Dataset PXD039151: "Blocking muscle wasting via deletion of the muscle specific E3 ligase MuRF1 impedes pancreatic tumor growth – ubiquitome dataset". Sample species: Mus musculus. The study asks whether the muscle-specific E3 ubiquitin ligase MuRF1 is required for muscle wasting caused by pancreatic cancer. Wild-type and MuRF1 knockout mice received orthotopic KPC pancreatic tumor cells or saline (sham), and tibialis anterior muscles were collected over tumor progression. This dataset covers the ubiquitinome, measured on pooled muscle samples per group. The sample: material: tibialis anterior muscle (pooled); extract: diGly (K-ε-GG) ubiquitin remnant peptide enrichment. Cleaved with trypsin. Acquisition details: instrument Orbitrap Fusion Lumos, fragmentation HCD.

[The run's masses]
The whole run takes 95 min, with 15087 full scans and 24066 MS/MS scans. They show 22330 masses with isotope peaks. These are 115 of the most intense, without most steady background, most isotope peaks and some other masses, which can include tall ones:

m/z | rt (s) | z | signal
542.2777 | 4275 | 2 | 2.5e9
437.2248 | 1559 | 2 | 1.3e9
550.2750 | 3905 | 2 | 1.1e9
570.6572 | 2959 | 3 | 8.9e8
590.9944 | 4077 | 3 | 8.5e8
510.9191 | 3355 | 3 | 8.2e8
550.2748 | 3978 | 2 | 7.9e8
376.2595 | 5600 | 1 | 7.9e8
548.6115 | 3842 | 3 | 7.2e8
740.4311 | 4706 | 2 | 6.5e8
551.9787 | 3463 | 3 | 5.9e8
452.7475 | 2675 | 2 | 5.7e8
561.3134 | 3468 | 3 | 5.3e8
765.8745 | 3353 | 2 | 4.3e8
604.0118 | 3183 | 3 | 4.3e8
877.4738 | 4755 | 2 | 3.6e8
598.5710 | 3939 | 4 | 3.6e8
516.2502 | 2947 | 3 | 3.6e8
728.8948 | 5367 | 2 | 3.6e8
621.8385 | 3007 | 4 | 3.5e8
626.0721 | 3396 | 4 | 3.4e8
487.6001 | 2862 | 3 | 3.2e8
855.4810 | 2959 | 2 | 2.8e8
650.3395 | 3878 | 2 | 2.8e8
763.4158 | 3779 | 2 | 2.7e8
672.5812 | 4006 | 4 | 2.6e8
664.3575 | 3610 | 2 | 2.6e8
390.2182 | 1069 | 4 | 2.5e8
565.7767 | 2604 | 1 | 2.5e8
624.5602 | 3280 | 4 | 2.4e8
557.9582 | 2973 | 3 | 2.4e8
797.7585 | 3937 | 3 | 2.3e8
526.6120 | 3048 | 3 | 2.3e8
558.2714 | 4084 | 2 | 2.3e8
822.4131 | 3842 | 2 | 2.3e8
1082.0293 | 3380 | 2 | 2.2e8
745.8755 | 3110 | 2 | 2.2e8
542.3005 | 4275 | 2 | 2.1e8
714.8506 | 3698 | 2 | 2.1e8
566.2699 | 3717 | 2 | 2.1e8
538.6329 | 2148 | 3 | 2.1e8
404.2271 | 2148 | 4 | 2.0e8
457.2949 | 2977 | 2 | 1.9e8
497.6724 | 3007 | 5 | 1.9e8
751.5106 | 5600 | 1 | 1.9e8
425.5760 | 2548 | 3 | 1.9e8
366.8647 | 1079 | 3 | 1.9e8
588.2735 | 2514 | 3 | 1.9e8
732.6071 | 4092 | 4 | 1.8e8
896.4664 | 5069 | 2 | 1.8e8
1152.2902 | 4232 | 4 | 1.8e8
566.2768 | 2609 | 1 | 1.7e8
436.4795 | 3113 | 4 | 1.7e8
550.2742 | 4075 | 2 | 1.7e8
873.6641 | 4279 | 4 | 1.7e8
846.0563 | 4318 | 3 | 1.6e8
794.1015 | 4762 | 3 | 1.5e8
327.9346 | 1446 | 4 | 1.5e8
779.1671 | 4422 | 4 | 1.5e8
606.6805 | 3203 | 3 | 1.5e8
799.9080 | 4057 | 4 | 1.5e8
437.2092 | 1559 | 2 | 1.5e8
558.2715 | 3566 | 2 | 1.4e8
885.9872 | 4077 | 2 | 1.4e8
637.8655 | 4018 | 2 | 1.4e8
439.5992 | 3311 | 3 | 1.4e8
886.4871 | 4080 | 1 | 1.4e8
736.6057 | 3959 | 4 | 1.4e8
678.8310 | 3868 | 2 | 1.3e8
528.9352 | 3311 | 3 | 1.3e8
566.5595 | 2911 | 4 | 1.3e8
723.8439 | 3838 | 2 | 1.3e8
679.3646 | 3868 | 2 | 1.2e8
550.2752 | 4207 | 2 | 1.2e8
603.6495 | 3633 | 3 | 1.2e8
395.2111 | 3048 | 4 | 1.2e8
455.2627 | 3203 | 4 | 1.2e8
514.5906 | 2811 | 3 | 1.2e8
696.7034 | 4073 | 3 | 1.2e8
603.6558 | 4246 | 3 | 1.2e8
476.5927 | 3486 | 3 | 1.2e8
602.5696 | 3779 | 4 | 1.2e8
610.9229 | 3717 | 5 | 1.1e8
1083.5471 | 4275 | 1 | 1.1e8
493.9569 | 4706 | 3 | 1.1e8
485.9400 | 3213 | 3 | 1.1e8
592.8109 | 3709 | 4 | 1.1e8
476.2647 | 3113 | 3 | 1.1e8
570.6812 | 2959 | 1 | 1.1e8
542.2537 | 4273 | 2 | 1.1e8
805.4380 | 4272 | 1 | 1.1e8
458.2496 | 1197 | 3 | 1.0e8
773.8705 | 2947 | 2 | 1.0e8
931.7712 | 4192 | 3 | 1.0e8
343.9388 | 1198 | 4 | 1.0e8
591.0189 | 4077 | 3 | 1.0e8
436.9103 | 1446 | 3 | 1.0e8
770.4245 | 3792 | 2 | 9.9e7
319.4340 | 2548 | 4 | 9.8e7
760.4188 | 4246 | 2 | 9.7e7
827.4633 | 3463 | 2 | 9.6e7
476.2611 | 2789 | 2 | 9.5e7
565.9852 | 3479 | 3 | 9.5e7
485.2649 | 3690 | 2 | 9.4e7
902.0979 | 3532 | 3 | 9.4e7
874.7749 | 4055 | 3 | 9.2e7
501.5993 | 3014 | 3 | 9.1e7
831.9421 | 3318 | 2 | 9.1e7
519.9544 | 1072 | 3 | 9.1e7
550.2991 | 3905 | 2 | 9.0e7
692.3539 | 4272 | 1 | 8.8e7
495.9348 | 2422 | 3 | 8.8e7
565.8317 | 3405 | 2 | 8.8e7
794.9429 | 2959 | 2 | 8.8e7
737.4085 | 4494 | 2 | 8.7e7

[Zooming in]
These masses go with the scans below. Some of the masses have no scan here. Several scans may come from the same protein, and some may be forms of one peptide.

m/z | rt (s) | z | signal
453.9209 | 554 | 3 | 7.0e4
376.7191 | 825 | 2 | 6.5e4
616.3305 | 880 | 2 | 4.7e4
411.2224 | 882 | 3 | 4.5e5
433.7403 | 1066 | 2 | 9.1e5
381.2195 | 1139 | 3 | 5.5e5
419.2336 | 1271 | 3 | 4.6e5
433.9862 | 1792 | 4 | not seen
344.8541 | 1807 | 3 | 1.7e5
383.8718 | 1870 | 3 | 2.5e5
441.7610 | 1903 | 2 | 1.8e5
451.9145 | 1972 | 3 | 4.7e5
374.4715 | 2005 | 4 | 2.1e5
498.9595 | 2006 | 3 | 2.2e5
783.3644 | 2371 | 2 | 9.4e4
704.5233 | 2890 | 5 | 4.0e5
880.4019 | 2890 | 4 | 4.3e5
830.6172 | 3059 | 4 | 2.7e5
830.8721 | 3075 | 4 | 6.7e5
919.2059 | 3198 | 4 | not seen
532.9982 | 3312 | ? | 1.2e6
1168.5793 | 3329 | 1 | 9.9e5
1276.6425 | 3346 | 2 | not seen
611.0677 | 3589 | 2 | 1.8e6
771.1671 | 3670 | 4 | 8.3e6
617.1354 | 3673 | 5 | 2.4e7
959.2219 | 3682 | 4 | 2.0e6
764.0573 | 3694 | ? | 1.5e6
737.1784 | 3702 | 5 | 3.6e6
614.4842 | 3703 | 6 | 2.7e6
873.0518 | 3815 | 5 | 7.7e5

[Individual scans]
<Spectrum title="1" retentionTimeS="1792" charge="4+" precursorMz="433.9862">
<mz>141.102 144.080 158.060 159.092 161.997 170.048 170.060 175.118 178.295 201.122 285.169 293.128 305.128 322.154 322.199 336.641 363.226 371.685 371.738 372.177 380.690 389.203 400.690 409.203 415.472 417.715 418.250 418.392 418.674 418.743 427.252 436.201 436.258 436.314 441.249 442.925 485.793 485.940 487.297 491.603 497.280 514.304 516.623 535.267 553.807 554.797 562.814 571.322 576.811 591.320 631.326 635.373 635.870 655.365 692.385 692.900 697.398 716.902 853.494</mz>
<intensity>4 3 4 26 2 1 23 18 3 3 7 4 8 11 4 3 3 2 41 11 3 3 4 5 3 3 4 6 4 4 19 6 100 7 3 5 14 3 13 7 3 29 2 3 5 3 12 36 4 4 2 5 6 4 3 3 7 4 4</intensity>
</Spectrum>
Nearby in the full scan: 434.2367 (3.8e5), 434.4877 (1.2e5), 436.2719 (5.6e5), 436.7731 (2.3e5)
Rank 1: WYK(gg)NGVEVRPSKR
Probability: 99%
Protein: Myosin-binding protein C, fast-type (Mybpc2, Q5XKE0)
Labelled peaks: y1 at 175.118; y4 at 487.297; y5²⁺ at 322.199; y6²⁺ at 371.738; y7²⁺ at 436.258; y8²⁺ at 485.793; y9²⁺ at 514.304; y10²⁺ at 571.322; y11²⁺ at 692.385; y6-NH3²⁺ at 363.226; y7-H2O at 853.494; y7-H2O²⁺ at 427.252; y10-NH3²⁺ at 562.814; a2 at 322.154; Imm-W at 159.092

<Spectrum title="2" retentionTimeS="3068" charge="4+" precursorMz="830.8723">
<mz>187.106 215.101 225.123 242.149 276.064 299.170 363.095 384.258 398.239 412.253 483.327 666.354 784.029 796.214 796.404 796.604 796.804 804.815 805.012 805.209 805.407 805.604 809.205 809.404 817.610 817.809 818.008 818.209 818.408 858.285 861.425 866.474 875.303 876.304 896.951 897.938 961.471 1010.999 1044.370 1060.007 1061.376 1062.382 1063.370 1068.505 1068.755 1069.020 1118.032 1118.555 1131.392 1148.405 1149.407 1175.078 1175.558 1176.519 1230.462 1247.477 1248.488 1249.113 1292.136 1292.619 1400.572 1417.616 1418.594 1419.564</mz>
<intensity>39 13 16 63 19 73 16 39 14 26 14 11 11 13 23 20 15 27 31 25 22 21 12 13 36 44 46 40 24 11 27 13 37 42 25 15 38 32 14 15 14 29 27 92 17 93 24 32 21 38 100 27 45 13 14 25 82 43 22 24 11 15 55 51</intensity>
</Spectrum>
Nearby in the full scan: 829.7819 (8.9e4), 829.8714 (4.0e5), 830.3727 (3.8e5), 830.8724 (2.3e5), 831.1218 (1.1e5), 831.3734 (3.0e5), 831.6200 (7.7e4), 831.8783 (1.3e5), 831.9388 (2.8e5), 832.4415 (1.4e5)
Rank 1: DVC(cam)DSC(cam)SFNVDVEAPRQDSSGQSLESFKR selected as M+1
Probability: 85%
Other candidates: DVC(cam)DSC(cam)SFN(deam)VDVEAPRQDSSGQSLESFKR - 5%
A deamidated peptide is hard to tell from a heavier isotope of the unmodified one.
Protein: Myosin-binding protein C, fast-type (Mybpc2, Q5XKE0)
Labelled peaks, taking the likeliest candidate: y5 at 666.354; y7 at 866.474; y15²⁺ at 861.425; y16²⁺ at 896.951; y17²⁺ at 961.471; y18²⁺ at 1010.999; y19²⁺ at 1068.505; y20²⁺ at 1118.032; y21²⁺ at 1175.078; y23²⁺ at 1292.136; b2 at 215.101; y19-NH3²⁺ at 1060.007; a2 at 187.106

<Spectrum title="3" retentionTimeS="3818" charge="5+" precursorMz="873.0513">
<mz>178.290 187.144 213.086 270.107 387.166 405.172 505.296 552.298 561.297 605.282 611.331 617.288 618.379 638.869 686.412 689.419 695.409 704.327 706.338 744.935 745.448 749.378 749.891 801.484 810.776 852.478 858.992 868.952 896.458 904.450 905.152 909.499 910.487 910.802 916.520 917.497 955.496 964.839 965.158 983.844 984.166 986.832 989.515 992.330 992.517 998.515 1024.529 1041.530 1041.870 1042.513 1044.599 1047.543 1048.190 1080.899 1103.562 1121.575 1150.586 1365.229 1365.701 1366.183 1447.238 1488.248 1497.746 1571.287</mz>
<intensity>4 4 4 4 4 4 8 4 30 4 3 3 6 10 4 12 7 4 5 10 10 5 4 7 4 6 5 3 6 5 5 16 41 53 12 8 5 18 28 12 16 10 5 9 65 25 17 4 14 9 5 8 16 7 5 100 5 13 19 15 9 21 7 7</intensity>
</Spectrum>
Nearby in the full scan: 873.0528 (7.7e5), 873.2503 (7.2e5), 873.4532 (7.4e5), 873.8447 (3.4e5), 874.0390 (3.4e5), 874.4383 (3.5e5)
Rank 1: ITISHVGRFHKLVIDDVR(cit)PEDEGDYTFVPDGYALSLSAK
Probability: 25%
Other candidates: ITISHVGRFHKLVIDDVRPEDEGDYTFVPDGYALSLSAK selected as M+1 - 10%
A deamidated peptide is hard to tell from a heavier isotope of the unmodified one.
Protein: Myosin-binding protein C, fast-type (Mybpc2, Q5XKE0), if the peptide is right
Labelled peaks, taking the likeliest candidate: y5 at 505.296; y6 at 618.379; y7 at 689.419; y8 at 852.478; y9 at 909.499; y10 at 1024.529; y11 at 1121.575; y11²⁺ at 561.297; b11²⁺ at 638.869; b12²⁺ at 695.409; b13²⁺ at 744.935; b14²⁺ at 801.484; b15²⁺ at 858.992; b16²⁺ at 916.520; b18²⁺ at 1044.599; b24²⁺ at 1365.701; b24³⁺ at 910.802; b25²⁺ at 1447.238; b25³⁺ at 965.158; b26²⁺ at 1497.746; b27²⁺ at 1571.287; b28³⁺ at 1080.899; y11-H2O at 1103.562; y11-H2O²⁺ at 552.298; b12-H2O²⁺ at 686.412; a2 at 187.144; int. PD at 213.086; int. PDG at 270.107; int. PDGYAL at 617.288

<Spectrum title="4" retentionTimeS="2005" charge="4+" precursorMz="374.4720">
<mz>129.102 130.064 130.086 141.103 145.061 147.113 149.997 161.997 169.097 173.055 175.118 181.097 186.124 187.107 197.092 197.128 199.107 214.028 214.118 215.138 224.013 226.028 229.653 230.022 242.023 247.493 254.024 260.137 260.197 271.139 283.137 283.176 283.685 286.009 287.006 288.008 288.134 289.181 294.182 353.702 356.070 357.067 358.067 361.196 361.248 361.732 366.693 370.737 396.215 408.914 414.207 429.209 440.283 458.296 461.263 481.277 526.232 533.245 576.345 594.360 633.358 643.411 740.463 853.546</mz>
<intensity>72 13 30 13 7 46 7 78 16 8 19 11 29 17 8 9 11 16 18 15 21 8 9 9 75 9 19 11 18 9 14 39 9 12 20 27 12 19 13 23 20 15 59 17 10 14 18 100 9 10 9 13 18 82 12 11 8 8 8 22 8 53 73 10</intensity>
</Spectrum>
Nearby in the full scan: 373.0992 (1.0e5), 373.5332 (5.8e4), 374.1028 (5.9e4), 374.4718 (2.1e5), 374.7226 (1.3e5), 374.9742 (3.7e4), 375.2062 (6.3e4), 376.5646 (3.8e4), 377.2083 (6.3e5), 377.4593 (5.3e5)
Rank 1: VNGK(gg)ELPGKPTIK
Probability: 99%
Protein: Myosin-binding protein C, fast-type (Mybpc2, Q5XKE0)
Labelled peaks: y1 at 147.113; y2 at 260.197; y3 at 361.248; y4 at 458.296; y4²⁺ at 229.653; y6 at 643.411; y7 at 740.463; y7²⁺ at 370.737; y7³⁺ at 247.493; y8 at 853.546; y10³⁺ at 408.914; b2 at 214.118; b3 at 271.139; y1-H2O at 129.102; y1-NH3 at 130.086; y4-H2O at 440.283; y7-H2O²⁺ at 361.732; b2-NH3 at 197.092; a2 at 186.124; int. PGK at 283.176; int. NGK(gg) at 414.207; int. GK(gg)E at 429.209; int. PGKPT at 481.277; int. PGKPTI at 594.360

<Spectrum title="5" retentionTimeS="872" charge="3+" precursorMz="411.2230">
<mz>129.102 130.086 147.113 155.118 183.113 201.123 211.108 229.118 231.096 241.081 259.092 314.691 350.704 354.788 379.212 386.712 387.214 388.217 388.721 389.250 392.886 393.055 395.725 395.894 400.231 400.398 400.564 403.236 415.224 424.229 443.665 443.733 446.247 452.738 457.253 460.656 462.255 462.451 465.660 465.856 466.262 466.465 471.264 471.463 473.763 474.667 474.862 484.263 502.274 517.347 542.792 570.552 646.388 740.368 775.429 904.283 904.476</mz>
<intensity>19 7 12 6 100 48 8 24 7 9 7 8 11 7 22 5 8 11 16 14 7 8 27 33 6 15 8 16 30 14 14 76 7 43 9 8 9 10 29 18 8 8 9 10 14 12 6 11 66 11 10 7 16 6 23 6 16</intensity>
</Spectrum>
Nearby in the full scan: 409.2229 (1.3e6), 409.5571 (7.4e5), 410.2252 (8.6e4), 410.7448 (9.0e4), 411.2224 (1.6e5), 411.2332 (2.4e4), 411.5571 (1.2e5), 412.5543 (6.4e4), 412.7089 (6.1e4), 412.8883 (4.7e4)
Rank 1: EVVEEEKK(gg)K
Probability: 90%
Other candidates: EVVEEEK(gg)KK - 5%
Positional isomers that this scan does not fully resolve.
Protein: Myosin-binding protein C, fast-type (Mybpc2, Q5XKE0)
Labelled peaks, taking the likeliest candidate: y1 at 147.113; y2 at 389.250; y3 at 517.347; y4 at 646.388; y5 at 775.429; y5²⁺ at 388.217; y6 at 904.476; y6²⁺ at 452.738; y7²⁺ at 502.274; b2 at 229.118; y1-H2O at 129.102; y1-NH3 at 130.086; y4-H2O²⁺ at 314.691; y5-H2O²⁺ at 379.212; y6-H2O²⁺ at 443.733; b2-H2O at 211.108; a2 at 201.123; int. EE-CO at 231.096; int. EE-H2O at 241.081; int. EE at 259.092

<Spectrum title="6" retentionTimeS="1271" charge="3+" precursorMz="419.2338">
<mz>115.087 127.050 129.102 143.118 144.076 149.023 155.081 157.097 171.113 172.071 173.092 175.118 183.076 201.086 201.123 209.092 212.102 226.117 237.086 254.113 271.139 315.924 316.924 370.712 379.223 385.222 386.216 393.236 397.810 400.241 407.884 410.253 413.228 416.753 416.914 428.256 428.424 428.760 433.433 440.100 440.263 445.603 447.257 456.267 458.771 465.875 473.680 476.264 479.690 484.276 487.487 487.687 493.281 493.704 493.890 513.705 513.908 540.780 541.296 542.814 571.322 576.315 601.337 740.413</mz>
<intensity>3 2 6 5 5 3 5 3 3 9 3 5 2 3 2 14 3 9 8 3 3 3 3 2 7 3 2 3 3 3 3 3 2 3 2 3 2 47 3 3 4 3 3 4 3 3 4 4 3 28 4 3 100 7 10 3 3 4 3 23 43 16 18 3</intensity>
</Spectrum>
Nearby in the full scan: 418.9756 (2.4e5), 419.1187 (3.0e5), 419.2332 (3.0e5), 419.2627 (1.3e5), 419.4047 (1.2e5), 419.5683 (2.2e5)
Rank 1: NGVEVRPSK(gg)R
Probability: 99%
Protein: Myosin-binding protein C, fast-type (Mybpc2, Q5XKE0)
Labelled peaks: y1 at 175.118; y4 at 601.337; y5²⁺ at 379.223; y6²⁺ at 428.760; y7²⁺ at 493.281; y8²⁺ at 542.814; y9²⁺ at 571.322; b2 at 172.071; b3 at 271.139; b9²⁺ at 541.296; y5-NH3 at 740.413; y5-NH3²⁺ at 370.712; y7-H2O²⁺ at 484.276; b3-NH3 at 254.113; a2 at 144.076; prec-H2O³⁺ at 413.228; int. GV-CO at 129.102; int. GV at 157.097; int. EVR at 385.222; int. VRPS at 440.263

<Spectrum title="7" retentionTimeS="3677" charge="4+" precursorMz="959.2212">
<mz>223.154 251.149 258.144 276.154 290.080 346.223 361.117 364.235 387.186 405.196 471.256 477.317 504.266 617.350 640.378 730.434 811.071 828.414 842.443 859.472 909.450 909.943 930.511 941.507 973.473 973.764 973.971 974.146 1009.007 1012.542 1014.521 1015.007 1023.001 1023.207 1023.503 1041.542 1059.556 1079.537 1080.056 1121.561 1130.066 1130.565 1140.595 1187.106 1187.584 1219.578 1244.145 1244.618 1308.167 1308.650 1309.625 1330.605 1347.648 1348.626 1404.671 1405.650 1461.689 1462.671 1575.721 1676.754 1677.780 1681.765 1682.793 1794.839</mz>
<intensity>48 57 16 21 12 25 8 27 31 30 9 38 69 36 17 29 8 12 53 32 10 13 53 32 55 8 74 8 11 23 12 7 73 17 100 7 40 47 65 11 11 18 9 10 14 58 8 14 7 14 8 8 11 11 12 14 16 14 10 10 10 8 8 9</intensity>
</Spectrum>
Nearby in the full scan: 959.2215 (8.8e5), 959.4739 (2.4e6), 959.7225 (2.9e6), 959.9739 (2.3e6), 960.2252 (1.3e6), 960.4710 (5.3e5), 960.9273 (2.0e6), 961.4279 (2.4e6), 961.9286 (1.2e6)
Rank 1: HILIYSDVAQEDGGRYQVITNGGQC(cam)EAELIVEEK
Probability: 99%
Protein: Myosin-binding protein C, fast-type (Mybpc2, Q5XKE0)
Labelled peaks: y2 at 276.154; y3 at 405.196; y4 at 504.266; y5 at 617.350; y6 at 730.434; y7 at 859.472; y8 at 930.511; y9 at 1059.556; y10 at 1219.578; y11 at 1347.648; y12 at 1404.671; y13 at 1461.689; y14 at 1575.721; y15 at 1676.754; y18²⁺ at 1009.007; b2 at 251.149; b3 at 364.235; b4 at 477.317; b5 at 640.378; b7 at 842.443; b8 at 941.507; b8²⁺ at 471.256; b9 at 1012.542; b10 at 1140.595; b16²⁺ at 909.450; b17²⁺ at 973.473; b18²⁺ at 1023.001; b19²⁺ at 1079.537; b20²⁺ at 1130.066; b21²⁺ at 1187.106; b24²⁺ at 1308.167; y2-H2O at 258.144; y3-H2O at 387.186; y9-H2O at 1041.542; y11-NH3 at 1330.605; b3-H2O at 346.223; b20-NH3²⁺ at 1121.561; a2 at 223.154; int. C(cam)E at 290.080; int. C(cam)EA at 361.117; b17²⁺ iso1 at 973.971; b18²⁺ iso1 at 1023.503; b20²⁺ iso1 at 1130.565

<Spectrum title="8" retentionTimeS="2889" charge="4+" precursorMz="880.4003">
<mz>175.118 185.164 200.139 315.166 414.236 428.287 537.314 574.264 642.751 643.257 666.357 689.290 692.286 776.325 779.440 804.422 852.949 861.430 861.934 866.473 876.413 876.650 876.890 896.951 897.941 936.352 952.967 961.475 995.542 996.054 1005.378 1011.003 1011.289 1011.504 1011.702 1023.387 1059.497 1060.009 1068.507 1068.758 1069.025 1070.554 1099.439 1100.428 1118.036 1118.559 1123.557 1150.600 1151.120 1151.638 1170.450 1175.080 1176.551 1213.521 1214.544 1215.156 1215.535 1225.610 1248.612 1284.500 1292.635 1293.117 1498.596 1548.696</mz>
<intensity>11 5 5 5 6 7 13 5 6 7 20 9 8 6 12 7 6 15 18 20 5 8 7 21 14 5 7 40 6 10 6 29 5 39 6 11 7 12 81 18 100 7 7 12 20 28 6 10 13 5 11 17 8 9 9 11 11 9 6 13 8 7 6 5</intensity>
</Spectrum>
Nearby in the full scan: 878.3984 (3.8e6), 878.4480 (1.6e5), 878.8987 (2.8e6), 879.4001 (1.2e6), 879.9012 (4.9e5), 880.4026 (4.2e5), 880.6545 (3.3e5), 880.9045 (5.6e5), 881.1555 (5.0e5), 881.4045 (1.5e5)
Rank 1: AKDVC(cam)DSC(cam)SFNVDVEAPRQDSSGQSLESFKR
Probability: 99%
Protein: Myosin-binding protein C, fast-type (Mybpc2, Q5XKE0)
Labelled peaks: y1 at 175.118; y4 at 537.314; y5 at 666.357; y6 at 779.440; y7 at 866.473; y11 at 1225.610; y15²⁺ at 861.430; y16²⁺ at 896.951; y17²⁺ at 961.475; y18²⁺ at 1011.003; y19²⁺ at 1068.507; y21²⁺ at 1175.080; y22²⁺ at 1248.612; b2 at 200.139; b3 at 315.166; b4 at 414.236; b5 at 574.264; b6 at 689.290; b7 at 776.325; b8 at 936.352; b9 at 1023.387; b10 at 1170.450; b11 at 1284.500; b11²⁺ at 642.751; b12²⁺ at 692.286; b13 at 1498.596; y17-NH3²⁺ at 952.967; y19-NH3²⁺ at 1060.009; b9-H2O at 1005.378; b11²⁺ iso1 at 643.257; y15²⁺ iso1 at 861.934; y18²⁺ iso1 at 1011.504

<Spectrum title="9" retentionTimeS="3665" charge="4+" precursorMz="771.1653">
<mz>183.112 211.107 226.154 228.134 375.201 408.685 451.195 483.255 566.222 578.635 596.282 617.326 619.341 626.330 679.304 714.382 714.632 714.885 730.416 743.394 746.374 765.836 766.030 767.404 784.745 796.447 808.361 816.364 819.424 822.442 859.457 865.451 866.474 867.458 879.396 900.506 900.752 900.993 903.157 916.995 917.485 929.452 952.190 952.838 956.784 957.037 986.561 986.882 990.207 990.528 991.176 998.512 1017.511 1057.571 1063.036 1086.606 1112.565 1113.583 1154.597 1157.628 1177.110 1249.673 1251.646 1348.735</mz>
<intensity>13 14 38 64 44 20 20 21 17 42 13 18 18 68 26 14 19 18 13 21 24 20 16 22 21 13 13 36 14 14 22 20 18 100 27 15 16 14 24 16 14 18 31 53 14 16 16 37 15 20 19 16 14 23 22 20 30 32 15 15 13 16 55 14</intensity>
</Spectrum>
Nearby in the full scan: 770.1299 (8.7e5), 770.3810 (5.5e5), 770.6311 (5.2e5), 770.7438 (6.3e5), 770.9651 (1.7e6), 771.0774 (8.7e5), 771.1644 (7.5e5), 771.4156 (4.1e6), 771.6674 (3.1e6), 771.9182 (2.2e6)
Rank 1: LNFLEIKVEYVPKQEPPKIHLDC(cam)SGK
Probability: 99%
Protein: Myosin-binding protein C, fast-type (Mybpc2, Q5XKE0)
Labelled peaks: y4 at 451.195; y5 at 566.222; y6 at 679.304; y7 at 816.364; y7²⁺ at 408.685; y8 at 929.452; y10 at 1154.597; y11 at 1251.646; y11²⁺ at 626.330; y15²⁺ at 867.458; y15³⁺ at 578.635; y16²⁺ at 916.995; y17²⁺ at 998.512; y18²⁺ at 1063.036; y19²⁺ at 1112.565; y20³⁺ at 784.745; y21³⁺ at 822.442; y22³⁺ at 865.451; y23³⁺ at 903.157; y24³⁺ at 952.190; y24⁴⁺ at 714.382; y25³⁺ at 990.207; b2 at 228.134; b3 at 375.201; b5 at 617.326; b6 at 730.416; b9 at 1086.606; b10 at 1249.673; b11 at 1348.735; y13-NH3²⁺ at 746.374; b2-NH3 at 211.107; b12-NH3²⁺ at 714.885; int. PK at 226.154; int. PKQE at 483.255; y24⁴⁺ iso1 at 714.632

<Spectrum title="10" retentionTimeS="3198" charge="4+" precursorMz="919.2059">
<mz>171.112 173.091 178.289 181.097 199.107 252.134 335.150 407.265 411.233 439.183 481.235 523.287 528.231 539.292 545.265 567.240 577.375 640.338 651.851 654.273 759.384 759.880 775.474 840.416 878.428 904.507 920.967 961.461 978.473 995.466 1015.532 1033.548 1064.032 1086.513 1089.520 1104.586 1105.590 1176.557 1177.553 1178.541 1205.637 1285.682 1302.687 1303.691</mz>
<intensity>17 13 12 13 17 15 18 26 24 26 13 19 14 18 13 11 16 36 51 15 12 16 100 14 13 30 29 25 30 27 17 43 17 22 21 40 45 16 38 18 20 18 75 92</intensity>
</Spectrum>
Rank 1: EAPAK(gg)QTPEEPPKEAPPEDQSPTAEEPTGIFLK selected as M+1
Probability: 90%
Protein: Myosin-binding protein C, fast-type (Mybpc2, Q5XKE0)
Labelled peaks: y3 at 407.265; y5 at 577.375; y7 at 775.474; y8 at 904.507; y9 at 1033.548; y10 at 1104.586; y11 at 1205.637; y12 at 1302.687; y12²⁺ at 651.851; y18²⁺ at 978.473; b7 at 840.416; b13²⁺ at 759.384; b30³⁺ at 1089.520; y9-H2O at 1015.532; y12-NH3 at 1285.682; y17-H2O²⁺ at 920.967; b10-H2O at 1177.553; b10-NH3 at 1178.541; a2 at 173.091; int. GI at 171.112; int. TP-H2O at 181.097; int. TP at 199.107; int. PAK(gg) at 411.233; int. PPED at 439.183; int. PPKEA at 523.287; int. PTAEE at 528.231; int. PAK(gg)Q at 539.292; int. PPEDQ at 567.240; int. PAK(gg)QT at 640.338; int. PPEDQS at 654.273; b13²⁺ iso1 at 759.880; y10 iso1 at 1105.590; y12 iso1 at 1303.691

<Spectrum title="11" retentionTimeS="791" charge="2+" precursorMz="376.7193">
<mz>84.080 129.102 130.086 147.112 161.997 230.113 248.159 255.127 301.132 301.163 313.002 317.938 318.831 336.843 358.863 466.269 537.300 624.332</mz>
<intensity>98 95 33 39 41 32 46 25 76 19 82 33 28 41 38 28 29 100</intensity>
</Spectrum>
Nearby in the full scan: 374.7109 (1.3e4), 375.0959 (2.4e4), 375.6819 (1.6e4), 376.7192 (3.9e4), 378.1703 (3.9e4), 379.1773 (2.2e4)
Rank 1: KSAAFTK
Probability: 99%
Protein: Myosin-binding protein C, fast-type (Mybpc2, Q5XKE0)
Labelled peaks: y1 at 147.112; y2 at 248.159; y5 at 537.300; y6 at 624.332; y1-H2O at 129.102; y1-NH3 at 130.086; int. SAA at 230.113; Imm-K-NH3 at 84.080

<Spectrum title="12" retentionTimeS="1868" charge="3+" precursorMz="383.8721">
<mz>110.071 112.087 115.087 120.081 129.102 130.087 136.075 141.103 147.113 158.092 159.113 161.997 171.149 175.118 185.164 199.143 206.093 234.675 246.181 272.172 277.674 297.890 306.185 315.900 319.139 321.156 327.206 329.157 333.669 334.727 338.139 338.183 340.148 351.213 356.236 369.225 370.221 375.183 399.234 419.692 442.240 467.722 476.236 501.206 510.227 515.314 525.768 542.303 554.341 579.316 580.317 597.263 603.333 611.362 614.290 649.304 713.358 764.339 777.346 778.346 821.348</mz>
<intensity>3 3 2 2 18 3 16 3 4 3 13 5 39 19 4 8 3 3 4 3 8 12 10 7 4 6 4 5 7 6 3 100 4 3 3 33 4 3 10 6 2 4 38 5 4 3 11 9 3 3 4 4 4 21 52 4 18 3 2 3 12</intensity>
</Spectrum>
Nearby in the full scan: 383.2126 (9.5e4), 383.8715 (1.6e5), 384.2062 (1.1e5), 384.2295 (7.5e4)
Rank 1: VVLGDRGDYR
Probability: 99%
Protein: Myosin-binding protein C, fast-type (Mybpc2, Q5XKE0)
Labelled peaks: y1 at 175.118; y2 at 338.183; y4 at 510.227; y5²⁺ at 333.669; y7²⁺ at 419.692; y8²⁺ at 476.236; y9²⁺ at 525.768; b2 at 199.143; y1-NH3 at 158.092; y2-NH3 at 321.156; y5-NH3 at 649.304; y7-NH3 at 821.348; y8-NH3²⁺ at 467.722; a2 at 171.149; int. GDR at 329.157; int. LGDR at 442.240; Imm-R-NH3 at 112.087; Imm-Y at 136.075

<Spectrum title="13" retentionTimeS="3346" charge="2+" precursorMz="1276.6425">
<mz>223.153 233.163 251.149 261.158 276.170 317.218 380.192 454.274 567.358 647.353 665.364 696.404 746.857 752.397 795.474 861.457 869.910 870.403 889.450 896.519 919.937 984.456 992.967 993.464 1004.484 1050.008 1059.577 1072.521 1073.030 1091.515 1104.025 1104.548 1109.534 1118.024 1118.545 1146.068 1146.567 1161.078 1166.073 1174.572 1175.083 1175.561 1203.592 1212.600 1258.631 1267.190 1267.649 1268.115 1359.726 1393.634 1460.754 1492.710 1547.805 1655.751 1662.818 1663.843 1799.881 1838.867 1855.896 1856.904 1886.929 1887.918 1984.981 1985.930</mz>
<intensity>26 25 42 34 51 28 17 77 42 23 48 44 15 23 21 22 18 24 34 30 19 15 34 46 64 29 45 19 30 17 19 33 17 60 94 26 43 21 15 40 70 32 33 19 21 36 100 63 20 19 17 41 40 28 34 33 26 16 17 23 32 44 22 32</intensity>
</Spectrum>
Rank 1: FIFKESHDSTSNVYTVELHIGK selected as M+1
Probability: 99%
Protein: Myosin-binding protein C, fast-type (Mybpc2, Q5XKE0)
Labelled peaks: y3 at 317.218; y4 at 454.274; y5 at 567.358; y6 at 696.404; y7 at 795.474; y8 at 896.519; y9 at 1059.577; y12 at 1359.726; y13 at 1460.754; y14 at 1547.805; y15 at 1662.818; y16 at 1799.881; y17 at 1886.929; y19²⁺ at 1072.521; y20²⁺ at 1146.068; b2 at 261.158; b5 at 665.364; b6 at 752.397; b7 at 889.450; b8 at 1004.484; b9 at 1091.515; b12 at 1393.634; b13 at 1492.710; b13²⁺ at 746.857; b14 at 1655.751; b16 at 1855.896; b17²⁺ at 992.967; b19²⁺ at 1118.024; b20²⁺ at 1174.572; b5-H2O at 647.353; b15-H2O²⁺ at 869.910; b15-NH3²⁺ at 870.403; b16-NH3 at 1838.867; b16-NH3²⁺ at 919.937; b17-NH3²⁺ at 984.456; b19-NH3²⁺ at 1109.534; b20-NH3²⁺ at 1166.073; a2 at 233.163; a7 at 861.457; prec-NH3²⁺ at 1267.649; int. LH-CO at 223.153; int. LH at 251.149; int. FK at 276.170; int. ELH at 380.192; b17²⁺ iso1 at 993.464; y19²⁺ iso1 at 1073.030; y20²⁺ iso1 at 1146.567; b20²⁺ iso1 at 1175.083; b16 iso1 at 1856.904; y17 iso1 at 1887.918

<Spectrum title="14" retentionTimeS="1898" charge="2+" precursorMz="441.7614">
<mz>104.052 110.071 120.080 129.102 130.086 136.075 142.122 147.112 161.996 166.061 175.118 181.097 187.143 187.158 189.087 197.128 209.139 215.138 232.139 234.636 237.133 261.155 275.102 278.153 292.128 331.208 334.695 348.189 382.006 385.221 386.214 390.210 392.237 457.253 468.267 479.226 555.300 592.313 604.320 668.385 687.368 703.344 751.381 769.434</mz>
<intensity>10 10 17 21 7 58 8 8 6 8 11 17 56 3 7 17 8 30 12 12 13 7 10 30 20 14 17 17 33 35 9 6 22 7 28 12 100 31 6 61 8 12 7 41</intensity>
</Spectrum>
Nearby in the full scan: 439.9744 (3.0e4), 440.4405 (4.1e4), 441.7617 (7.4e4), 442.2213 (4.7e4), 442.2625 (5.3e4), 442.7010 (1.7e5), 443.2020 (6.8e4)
Rank 1: ITISHVGR
Probability: 99%
Protein: Myosin-binding protein C, fast-type (Mybpc2, Q5XKE0)
Labelled peaks: y1 at 175.118; y2 at 232.139; y3 at 331.208; y4 at 468.267; y4²⁺ at 234.636; y5 at 555.300; y5²⁺ at 278.153; y6 at 668.385; y6²⁺ at 334.695; y7 at 769.434; y7²⁺ at 385.221; b2 at 215.138; b2-H2O at 197.128; a2 at 187.143; int. HV-CO at 209.139; int. HV at 237.133; Imm-H at 110.071

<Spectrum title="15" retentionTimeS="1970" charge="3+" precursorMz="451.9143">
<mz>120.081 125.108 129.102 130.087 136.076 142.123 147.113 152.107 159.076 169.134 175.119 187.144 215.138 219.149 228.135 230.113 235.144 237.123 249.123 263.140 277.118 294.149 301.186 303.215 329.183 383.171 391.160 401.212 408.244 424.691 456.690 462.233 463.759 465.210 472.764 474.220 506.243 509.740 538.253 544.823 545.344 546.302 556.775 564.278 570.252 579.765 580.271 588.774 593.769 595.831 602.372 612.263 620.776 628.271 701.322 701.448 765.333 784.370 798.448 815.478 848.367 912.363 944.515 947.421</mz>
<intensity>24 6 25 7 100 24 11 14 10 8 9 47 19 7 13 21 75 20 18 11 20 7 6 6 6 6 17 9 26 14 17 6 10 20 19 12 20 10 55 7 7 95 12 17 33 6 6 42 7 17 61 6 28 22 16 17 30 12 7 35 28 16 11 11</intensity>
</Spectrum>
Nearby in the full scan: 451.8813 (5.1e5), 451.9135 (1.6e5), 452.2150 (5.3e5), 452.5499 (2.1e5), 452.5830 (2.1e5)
Rank 1: YVFENVGK(gg)KR
Probability: 90%
Other candidates: YVFENVGKK(gg)R - 10%
Positional isomers that this scan does not fully resolve.
Protein: Myosin-binding protein C, fast-type (Mybpc2, Q5XKE0)
Labelled peaks, taking the likeliest candidate: y1 at 175.119; y2 at 303.215; y3 at 545.344; y4 at 602.372; y5 at 701.448; y6 at 815.478; y6²⁺ at 408.244; y7 at 944.515; y7²⁺ at 472.764; y8²⁺ at 546.302; y9²⁺ at 595.831; b2 at 263.140; y6-NH3 at 798.448; y7-H2O²⁺ at 463.759; a2 at 235.144; int. FE-CO at 249.123; int. FE at 277.118; int. FEN at 391.160; Imm-F at 120.081; Imm-Y at 136.076
Likely co-fragmented peptide: LTGAVM(ox)HYGNM(ox)K, 3+, precursor 451.88. Ions: y1 at 147.113; b2 at 215.138; y2 at 294.149; y4 at 465.210; y5 at 628.271; y6 at 765.333; y7 at 912.363

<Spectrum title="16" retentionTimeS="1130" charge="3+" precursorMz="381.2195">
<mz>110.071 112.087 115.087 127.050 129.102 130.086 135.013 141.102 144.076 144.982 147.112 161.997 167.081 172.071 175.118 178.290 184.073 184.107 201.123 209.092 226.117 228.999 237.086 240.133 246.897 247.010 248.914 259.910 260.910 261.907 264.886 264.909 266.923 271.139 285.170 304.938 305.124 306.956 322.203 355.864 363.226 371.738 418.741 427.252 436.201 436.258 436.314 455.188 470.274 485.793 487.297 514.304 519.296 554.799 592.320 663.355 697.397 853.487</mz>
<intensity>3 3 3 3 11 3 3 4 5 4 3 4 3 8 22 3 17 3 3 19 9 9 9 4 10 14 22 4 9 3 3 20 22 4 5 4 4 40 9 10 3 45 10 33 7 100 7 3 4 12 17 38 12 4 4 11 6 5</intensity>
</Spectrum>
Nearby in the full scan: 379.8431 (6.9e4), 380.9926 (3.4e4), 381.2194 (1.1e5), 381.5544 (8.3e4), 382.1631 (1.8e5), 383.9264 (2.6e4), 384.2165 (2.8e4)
Relative to scan 6, this peptide measures about 114.04 Da lighter. Shared peaks include scan 6's b2, b3 and y1. Moved by the same mass, divided by the ion's charge: that scan's y4 to 487.297, y5²⁺ to 322.203, y6²⁺ to 371.738, y7²⁺ to 436.258, y8²⁺ to 485.793.
Rank 1: NGVEVRPSKR
Probability: 99%
Protein: Myosin-binding protein C, fast-type (Mybpc2, Q5XKE0)
Labelled peaks: y1 at 175.118; y4 at 487.297; y5²⁺ at 322.203; y6²⁺ at 371.738; y7²⁺ at 436.258; y8²⁺ at 485.793; y9²⁺ at 514.304; b2 at 172.071; b3 at 271.139; y4-NH3 at 470.274; y6-NH3²⁺ at 363.226; y7-H2O²⁺ at 427.252; a2 at 144.076; Imm-R-NH3 at 112.087

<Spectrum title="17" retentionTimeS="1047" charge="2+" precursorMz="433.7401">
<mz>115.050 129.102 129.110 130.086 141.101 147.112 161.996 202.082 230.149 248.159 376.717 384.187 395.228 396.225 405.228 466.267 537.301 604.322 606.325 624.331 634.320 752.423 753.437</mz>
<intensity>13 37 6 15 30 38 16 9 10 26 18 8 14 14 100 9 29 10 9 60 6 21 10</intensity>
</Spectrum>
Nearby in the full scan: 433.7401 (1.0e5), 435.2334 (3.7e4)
Against scan 11, this peptide measures about 114.04 Da heavier. Shared peaks include that scan's y1, y2, y5 and y6.
Rank 1: K(gg)SAAFTK
Probability: 99%
Protein: Myosin-binding protein C, fast-type (Mybpc2, Q5XKE0)
Labelled peaks: y1 at 147.112; y2 at 248.159; y3 at 395.228; y4 at 466.267; y5 at 537.301; y6 at 624.331; y1-H2O at 129.102; y1-NH3 at 130.086; y2-H2O at 230.149; y6-H2O at 606.325; b3-NH3 at 384.187

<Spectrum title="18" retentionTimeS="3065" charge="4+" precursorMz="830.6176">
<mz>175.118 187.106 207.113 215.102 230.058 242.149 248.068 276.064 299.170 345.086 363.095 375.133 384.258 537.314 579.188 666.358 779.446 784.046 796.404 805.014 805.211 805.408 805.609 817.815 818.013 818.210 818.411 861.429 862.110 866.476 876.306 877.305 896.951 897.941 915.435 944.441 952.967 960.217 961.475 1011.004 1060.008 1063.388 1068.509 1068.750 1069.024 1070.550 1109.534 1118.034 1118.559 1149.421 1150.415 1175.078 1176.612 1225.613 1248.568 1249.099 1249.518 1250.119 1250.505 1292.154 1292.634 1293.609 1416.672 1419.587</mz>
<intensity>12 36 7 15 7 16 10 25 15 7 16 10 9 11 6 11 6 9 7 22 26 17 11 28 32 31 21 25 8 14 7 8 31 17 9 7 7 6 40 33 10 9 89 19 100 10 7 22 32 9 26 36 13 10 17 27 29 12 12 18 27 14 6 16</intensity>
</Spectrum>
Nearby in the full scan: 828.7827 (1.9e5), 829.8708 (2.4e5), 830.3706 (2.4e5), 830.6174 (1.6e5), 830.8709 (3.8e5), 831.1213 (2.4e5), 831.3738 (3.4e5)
Against scan 8, this peptide measures about 199.13 Da lighter. Shared peaks include scan 8's y7, y11, y15²⁺, y16²⁺, y17²⁺, y18²⁺, y19²⁺ and y21²⁺. Moved by the same mass: that scan's b4 to 215.102 (b2 here), b5 to 375.133 (b3 here).
Rank 1: DVC(cam)DSC(cam)SFNVDVEAPRQDSSGQSLESFKR
Probability: 99%
Protein: Myosin-binding protein C, fast-type (Mybpc2, Q5XKE0)
Labelled peaks: y1 at 175.118; y4 at 537.314; y5 at 666.358; y6 at 779.446; y7 at 866.476; y11 at 1225.613; y15²⁺ at 861.429; y16²⁺ at 896.951; y17²⁺ at 961.475; y18²⁺ at 1011.004; y19²⁺ at 1068.509; y20²⁺ at 1118.034; y21²⁺ at 1175.078; b2 at 215.102; b3 at 375.133; y17-NH3²⁺ at 952.967; y19-NH3²⁺ at 1060.008; y20-NH3²⁺ at 1109.534; a2 at 187.106; int. C(cam)DS-H2O at 345.086; int. C(cam)DS at 363.095

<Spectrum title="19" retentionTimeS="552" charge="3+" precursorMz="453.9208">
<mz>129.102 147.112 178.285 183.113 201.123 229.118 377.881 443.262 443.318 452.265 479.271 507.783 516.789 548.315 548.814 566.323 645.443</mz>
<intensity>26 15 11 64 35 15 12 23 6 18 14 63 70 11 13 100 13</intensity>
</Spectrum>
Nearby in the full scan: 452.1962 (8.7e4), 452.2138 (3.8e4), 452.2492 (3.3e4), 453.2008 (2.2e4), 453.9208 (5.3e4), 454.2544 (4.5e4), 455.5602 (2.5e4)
Rank 1: EVVEEEK(gg)KKK
Probability: 45%
Other candidates: EVVEEEKK(gg)KK - 30%; EVVEEEKKK(gg)K - 20%
Positional isomers that this scan does not fully resolve.
Protein: Myosin-binding protein C, fast-type (Mybpc2, Q5XKE0)
Labelled peaks, taking the likeliest candidate: y1 at 147.112; y4 at 645.443; y6²⁺ at 452.265; y7²⁺ at 516.789; y8²⁺ at 566.323; y8³⁺ at 377.881; b2 at 229.118; y1-H2O at 129.102; y6-H2O²⁺ at 443.262; y7-H2O²⁺ at 507.783; a2 at 201.123

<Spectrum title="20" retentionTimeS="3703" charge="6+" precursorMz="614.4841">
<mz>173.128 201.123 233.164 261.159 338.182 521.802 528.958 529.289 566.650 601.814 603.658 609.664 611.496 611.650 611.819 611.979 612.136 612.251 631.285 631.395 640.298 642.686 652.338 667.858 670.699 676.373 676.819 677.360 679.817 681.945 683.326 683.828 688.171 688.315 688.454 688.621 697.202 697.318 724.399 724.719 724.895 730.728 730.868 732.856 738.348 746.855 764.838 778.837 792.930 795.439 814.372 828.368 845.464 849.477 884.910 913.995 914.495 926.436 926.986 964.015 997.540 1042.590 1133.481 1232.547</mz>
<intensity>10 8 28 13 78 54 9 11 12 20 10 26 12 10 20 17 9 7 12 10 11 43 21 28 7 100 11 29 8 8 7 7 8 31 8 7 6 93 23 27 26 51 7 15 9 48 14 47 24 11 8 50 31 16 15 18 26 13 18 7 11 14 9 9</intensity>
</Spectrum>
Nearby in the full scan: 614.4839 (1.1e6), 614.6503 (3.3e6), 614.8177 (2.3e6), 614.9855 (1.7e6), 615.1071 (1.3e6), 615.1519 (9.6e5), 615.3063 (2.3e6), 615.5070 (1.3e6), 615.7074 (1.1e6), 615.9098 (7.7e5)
Rank 1: FIFKESHDSTSNVYTVELHIGKVVLGDRGDYR
Probability: 90%
Protein: Myosin-binding protein C, fast-type (Mybpc2, Q5XKE0)
Labelled peaks: y2 at 338.182; y12²⁺ at 667.858; y13²⁺ at 724.399; y14²⁺ at 792.930; y14³⁺ at 528.958; y15²⁺ at 849.477; y15³⁺ at 566.650; y16²⁺ at 913.995; y16³⁺ at 609.664; y17³⁺ at 642.686; y18³⁺ at 676.373; y19³⁺ at 730.728; b2 at 261.159; b11²⁺ at 640.298; b12²⁺ at 697.318; b13²⁺ at 746.855; b11-H2O²⁺ at 631.285; b12-H2O²⁺ at 688.315; b13-NH3²⁺ at 738.348; a2 at 233.164; prec-NH3⁶⁺ at 611.650; int. TV-CO at 173.128; int. TV at 201.123; y14³⁺ iso1 at 529.289; prec-NH3⁶⁺ iso1 at 611.819; y13²⁺ iso1 at 724.895; y16²⁺ iso1 at 914.495

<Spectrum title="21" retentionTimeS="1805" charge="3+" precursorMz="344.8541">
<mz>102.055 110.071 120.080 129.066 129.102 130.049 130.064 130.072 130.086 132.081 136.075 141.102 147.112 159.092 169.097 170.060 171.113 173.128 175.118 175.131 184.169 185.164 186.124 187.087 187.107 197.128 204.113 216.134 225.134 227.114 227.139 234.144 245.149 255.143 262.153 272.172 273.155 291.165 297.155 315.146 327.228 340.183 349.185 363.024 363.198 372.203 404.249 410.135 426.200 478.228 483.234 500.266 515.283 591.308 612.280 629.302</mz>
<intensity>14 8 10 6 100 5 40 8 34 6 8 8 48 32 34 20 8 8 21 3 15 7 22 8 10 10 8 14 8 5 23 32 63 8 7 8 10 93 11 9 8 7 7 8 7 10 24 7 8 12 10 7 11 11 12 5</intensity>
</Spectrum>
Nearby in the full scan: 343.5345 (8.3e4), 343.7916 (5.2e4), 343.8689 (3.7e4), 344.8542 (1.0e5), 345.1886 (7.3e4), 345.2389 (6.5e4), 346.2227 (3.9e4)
Rank 1: GKWQELGSK
Probability: 99%
Protein: Myosin-binding protein C, fast-type (Mybpc2, Q5XKE0)
Labelled peaks: y1 at 147.112; y2 at 234.144; y3 at 291.165; y4 at 404.249; b2 at 186.124; b3 at 372.203; b5 at 629.302; y1-H2O at 129.102; y1-NH3 at 130.086; y2-H2O at 216.134; y3-H2O at 273.155; y5-H2O at 515.283; b2-NH3 at 169.097; b4-NH3 at 483.234; b5-NH3 at 612.280; int. LG at 171.113; int. WQ at 315.146; Imm-E at 102.055; Imm-W at 159.092

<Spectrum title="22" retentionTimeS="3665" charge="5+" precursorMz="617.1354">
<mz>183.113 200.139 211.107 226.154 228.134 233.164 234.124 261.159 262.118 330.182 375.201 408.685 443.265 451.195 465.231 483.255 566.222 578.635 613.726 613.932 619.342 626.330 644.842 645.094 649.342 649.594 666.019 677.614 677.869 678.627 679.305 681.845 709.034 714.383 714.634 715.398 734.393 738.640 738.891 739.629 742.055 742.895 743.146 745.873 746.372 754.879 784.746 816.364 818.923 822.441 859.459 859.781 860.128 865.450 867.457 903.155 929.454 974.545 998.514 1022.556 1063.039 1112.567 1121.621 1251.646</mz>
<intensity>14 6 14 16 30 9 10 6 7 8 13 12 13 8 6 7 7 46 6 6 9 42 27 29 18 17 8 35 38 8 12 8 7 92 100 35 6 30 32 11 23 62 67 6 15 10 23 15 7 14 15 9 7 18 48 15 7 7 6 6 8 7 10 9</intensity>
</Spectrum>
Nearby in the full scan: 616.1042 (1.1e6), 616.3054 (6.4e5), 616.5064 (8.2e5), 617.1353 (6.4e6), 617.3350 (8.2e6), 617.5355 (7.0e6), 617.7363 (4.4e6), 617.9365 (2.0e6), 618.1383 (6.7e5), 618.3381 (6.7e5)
The same neutral mass as scan 9, at another charge and at about the same time. Recurring here: scan 9's y15³⁺, y17²⁺, y18²⁺, y19²⁺, y20³⁺, y21³⁺, y22³⁺ and y23³⁺.
Rank 1: LNFLEIKVEYVPKQEPPKIHLDC(cam)SGK
Probability: 99%
Protein: Myosin-binding protein C, fast-type (Mybpc2, Q5XKE0)
Labelled peaks: y4 at 451.195; y5 at 566.222; y6 at 679.305; y7 at 816.364; y7²⁺ at 408.685; y8 at 929.454; y8²⁺ at 465.231; y11 at 1251.646; y11²⁺ at 626.330; y13²⁺ at 754.879; y14²⁺ at 818.923; y15²⁺ at 867.457; y15³⁺ at 578.635; y17²⁺ at 998.514; y17³⁺ at 666.019; y18²⁺ at 1063.039; y18³⁺ at 709.034; y19²⁺ at 1112.567; y19³⁺ at 742.055; y20³⁺ at 784.746; y21³⁺ at 822.441; y22³⁺ at 865.450; y23³⁺ at 903.155; b2 at 228.134; b3 at 375.201; y12-H2O²⁺ at 681.845; y13-H2O²⁺ at 745.873; y13-NH3²⁺ at 746.372; b2-NH3 at 211.107; a2 at 200.139; prec-NH3⁵⁺ at 613.726; int. PKQE at 483.255; prec-NH3⁵⁺ iso1 at 613.932

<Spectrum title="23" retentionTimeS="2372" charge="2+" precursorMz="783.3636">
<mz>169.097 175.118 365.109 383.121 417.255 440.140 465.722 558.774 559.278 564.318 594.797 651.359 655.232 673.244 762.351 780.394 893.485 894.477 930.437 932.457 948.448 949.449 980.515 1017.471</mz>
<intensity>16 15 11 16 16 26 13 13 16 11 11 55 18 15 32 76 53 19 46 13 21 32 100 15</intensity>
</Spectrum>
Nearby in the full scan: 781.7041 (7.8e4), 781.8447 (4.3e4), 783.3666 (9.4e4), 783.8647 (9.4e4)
Rank 1: (pyro)-QDSSGQSLESFK(gg)R
Probability: 99%
Protein: Myosin-binding protein C, fast-type (Mybpc2, Q5XKE0)
Labelled peaks: y1 at 175.118; y2 at 417.255; y3 at 564.318; y4 at 651.359; y5 at 780.394; y6 at 893.485; y7 at 980.515; b7 at 673.244; b4-H2O at 383.121; b5-H2O at 440.140; b7-H2O at 655.232

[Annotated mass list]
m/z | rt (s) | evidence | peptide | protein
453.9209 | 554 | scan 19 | EVVEEEK(gg)KKK (site uncertain) | Mybpc2
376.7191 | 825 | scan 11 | KSAAFTK | Mybpc2
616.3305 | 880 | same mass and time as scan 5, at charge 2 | EVVEEEKK(gg)K (site uncertain) | Mybpc2
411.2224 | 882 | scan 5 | EVVEEEKK(gg)K (site uncertain) | Mybpc2
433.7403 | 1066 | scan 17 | K(gg)SAAFTK | Mybpc2
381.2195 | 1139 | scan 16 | NGVEVRPSKR | Mybpc2
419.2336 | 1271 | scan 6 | NGVEVRPSK(gg)R | Mybpc2
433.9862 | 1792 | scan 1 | WYK(gg)NGVEVRPSKR | Mybpc2
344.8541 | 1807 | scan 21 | GKWQELGSK | Mybpc2
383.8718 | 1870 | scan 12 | VVLGDRGDYR | Mybpc2
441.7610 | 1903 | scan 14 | ITISHVGR | Mybpc2
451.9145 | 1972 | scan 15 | YVFENVGK(gg)KR (site uncertain) | Mybpc2
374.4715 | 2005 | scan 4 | VNGK(gg)ELPGKPTIK | Mybpc2
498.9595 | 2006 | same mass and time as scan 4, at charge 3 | VNGK(gg)ELPGKPTIK | Mybpc2
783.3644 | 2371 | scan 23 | (pyro)-QDSSGQSLESFK(gg)R | Mybpc2
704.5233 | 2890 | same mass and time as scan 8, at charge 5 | AKDVC(cam)DSC(cam)SFNVDVEAPRQDSSGQSLESFKR | Mybpc2
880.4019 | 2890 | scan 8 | AKDVC(cam)DSC(cam)SFNVDVEAPRQDSSGQSLESFKR | Mybpc2
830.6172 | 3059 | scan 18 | DVC(cam)DSC(cam)SFNVDVEAPRQDSSGQSLESFKR | Mybpc2
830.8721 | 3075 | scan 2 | DVC(cam)DSC(cam)SFNVDVEAPRQDSSGQSLESFKR selected as M+1 | Mybpc2
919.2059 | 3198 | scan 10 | EAPAK(gg)QTPEEPPKEAPPEDQSPTAEEPTGIFLK selected as M+1 | Mybpc2
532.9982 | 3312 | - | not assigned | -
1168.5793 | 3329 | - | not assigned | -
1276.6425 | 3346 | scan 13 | FIFKESHDSTSNVYTVELHIGK selected as M+1 | Mybpc2
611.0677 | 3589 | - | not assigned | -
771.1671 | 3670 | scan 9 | LNFLEIKVEYVPKQEPPKIHLDC(cam)SGK | Mybpc2
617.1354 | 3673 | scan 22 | LNFLEIKVEYVPKQEPPKIHLDC(cam)SGK | Mybpc2
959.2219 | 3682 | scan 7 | HILIYSDVAQEDGGRYQVITNGGQC(cam)EAELIVEEK | Mybpc2
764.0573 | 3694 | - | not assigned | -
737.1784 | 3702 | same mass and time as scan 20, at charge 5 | FIFKESHDSTSNVYTVELHIGKVVLGDRGDYR | Mybpc2
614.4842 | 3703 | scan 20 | FIFKESHDSTSNVYTVELHIGKVVLGDRGDYR | Mybpc2
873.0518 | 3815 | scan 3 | ITISHVGRFHKLVIDDVR(cit)PEDEGDYTFVPDGYALSLSAK (only a guess) | Mybpc2, if the peptide is right

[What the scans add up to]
- Scans 1, 2, 4, 5, 6, 7, 8, 9, 10, 11, 12, 13, 14, 15, 16, 17, 18, 19, 20, 21, 22 and 23: 18 peptides of Myosin-binding protein C, fast-type (Mybpc2, Q5XKE0). These scans cover residues 20-52, 71-83, 87-95, 100-131, 136-166, 188-197, 249-255, 297-306, 399-432, 466-486 and 518-543 of its 1136 residues. Scan 3 may belong here too.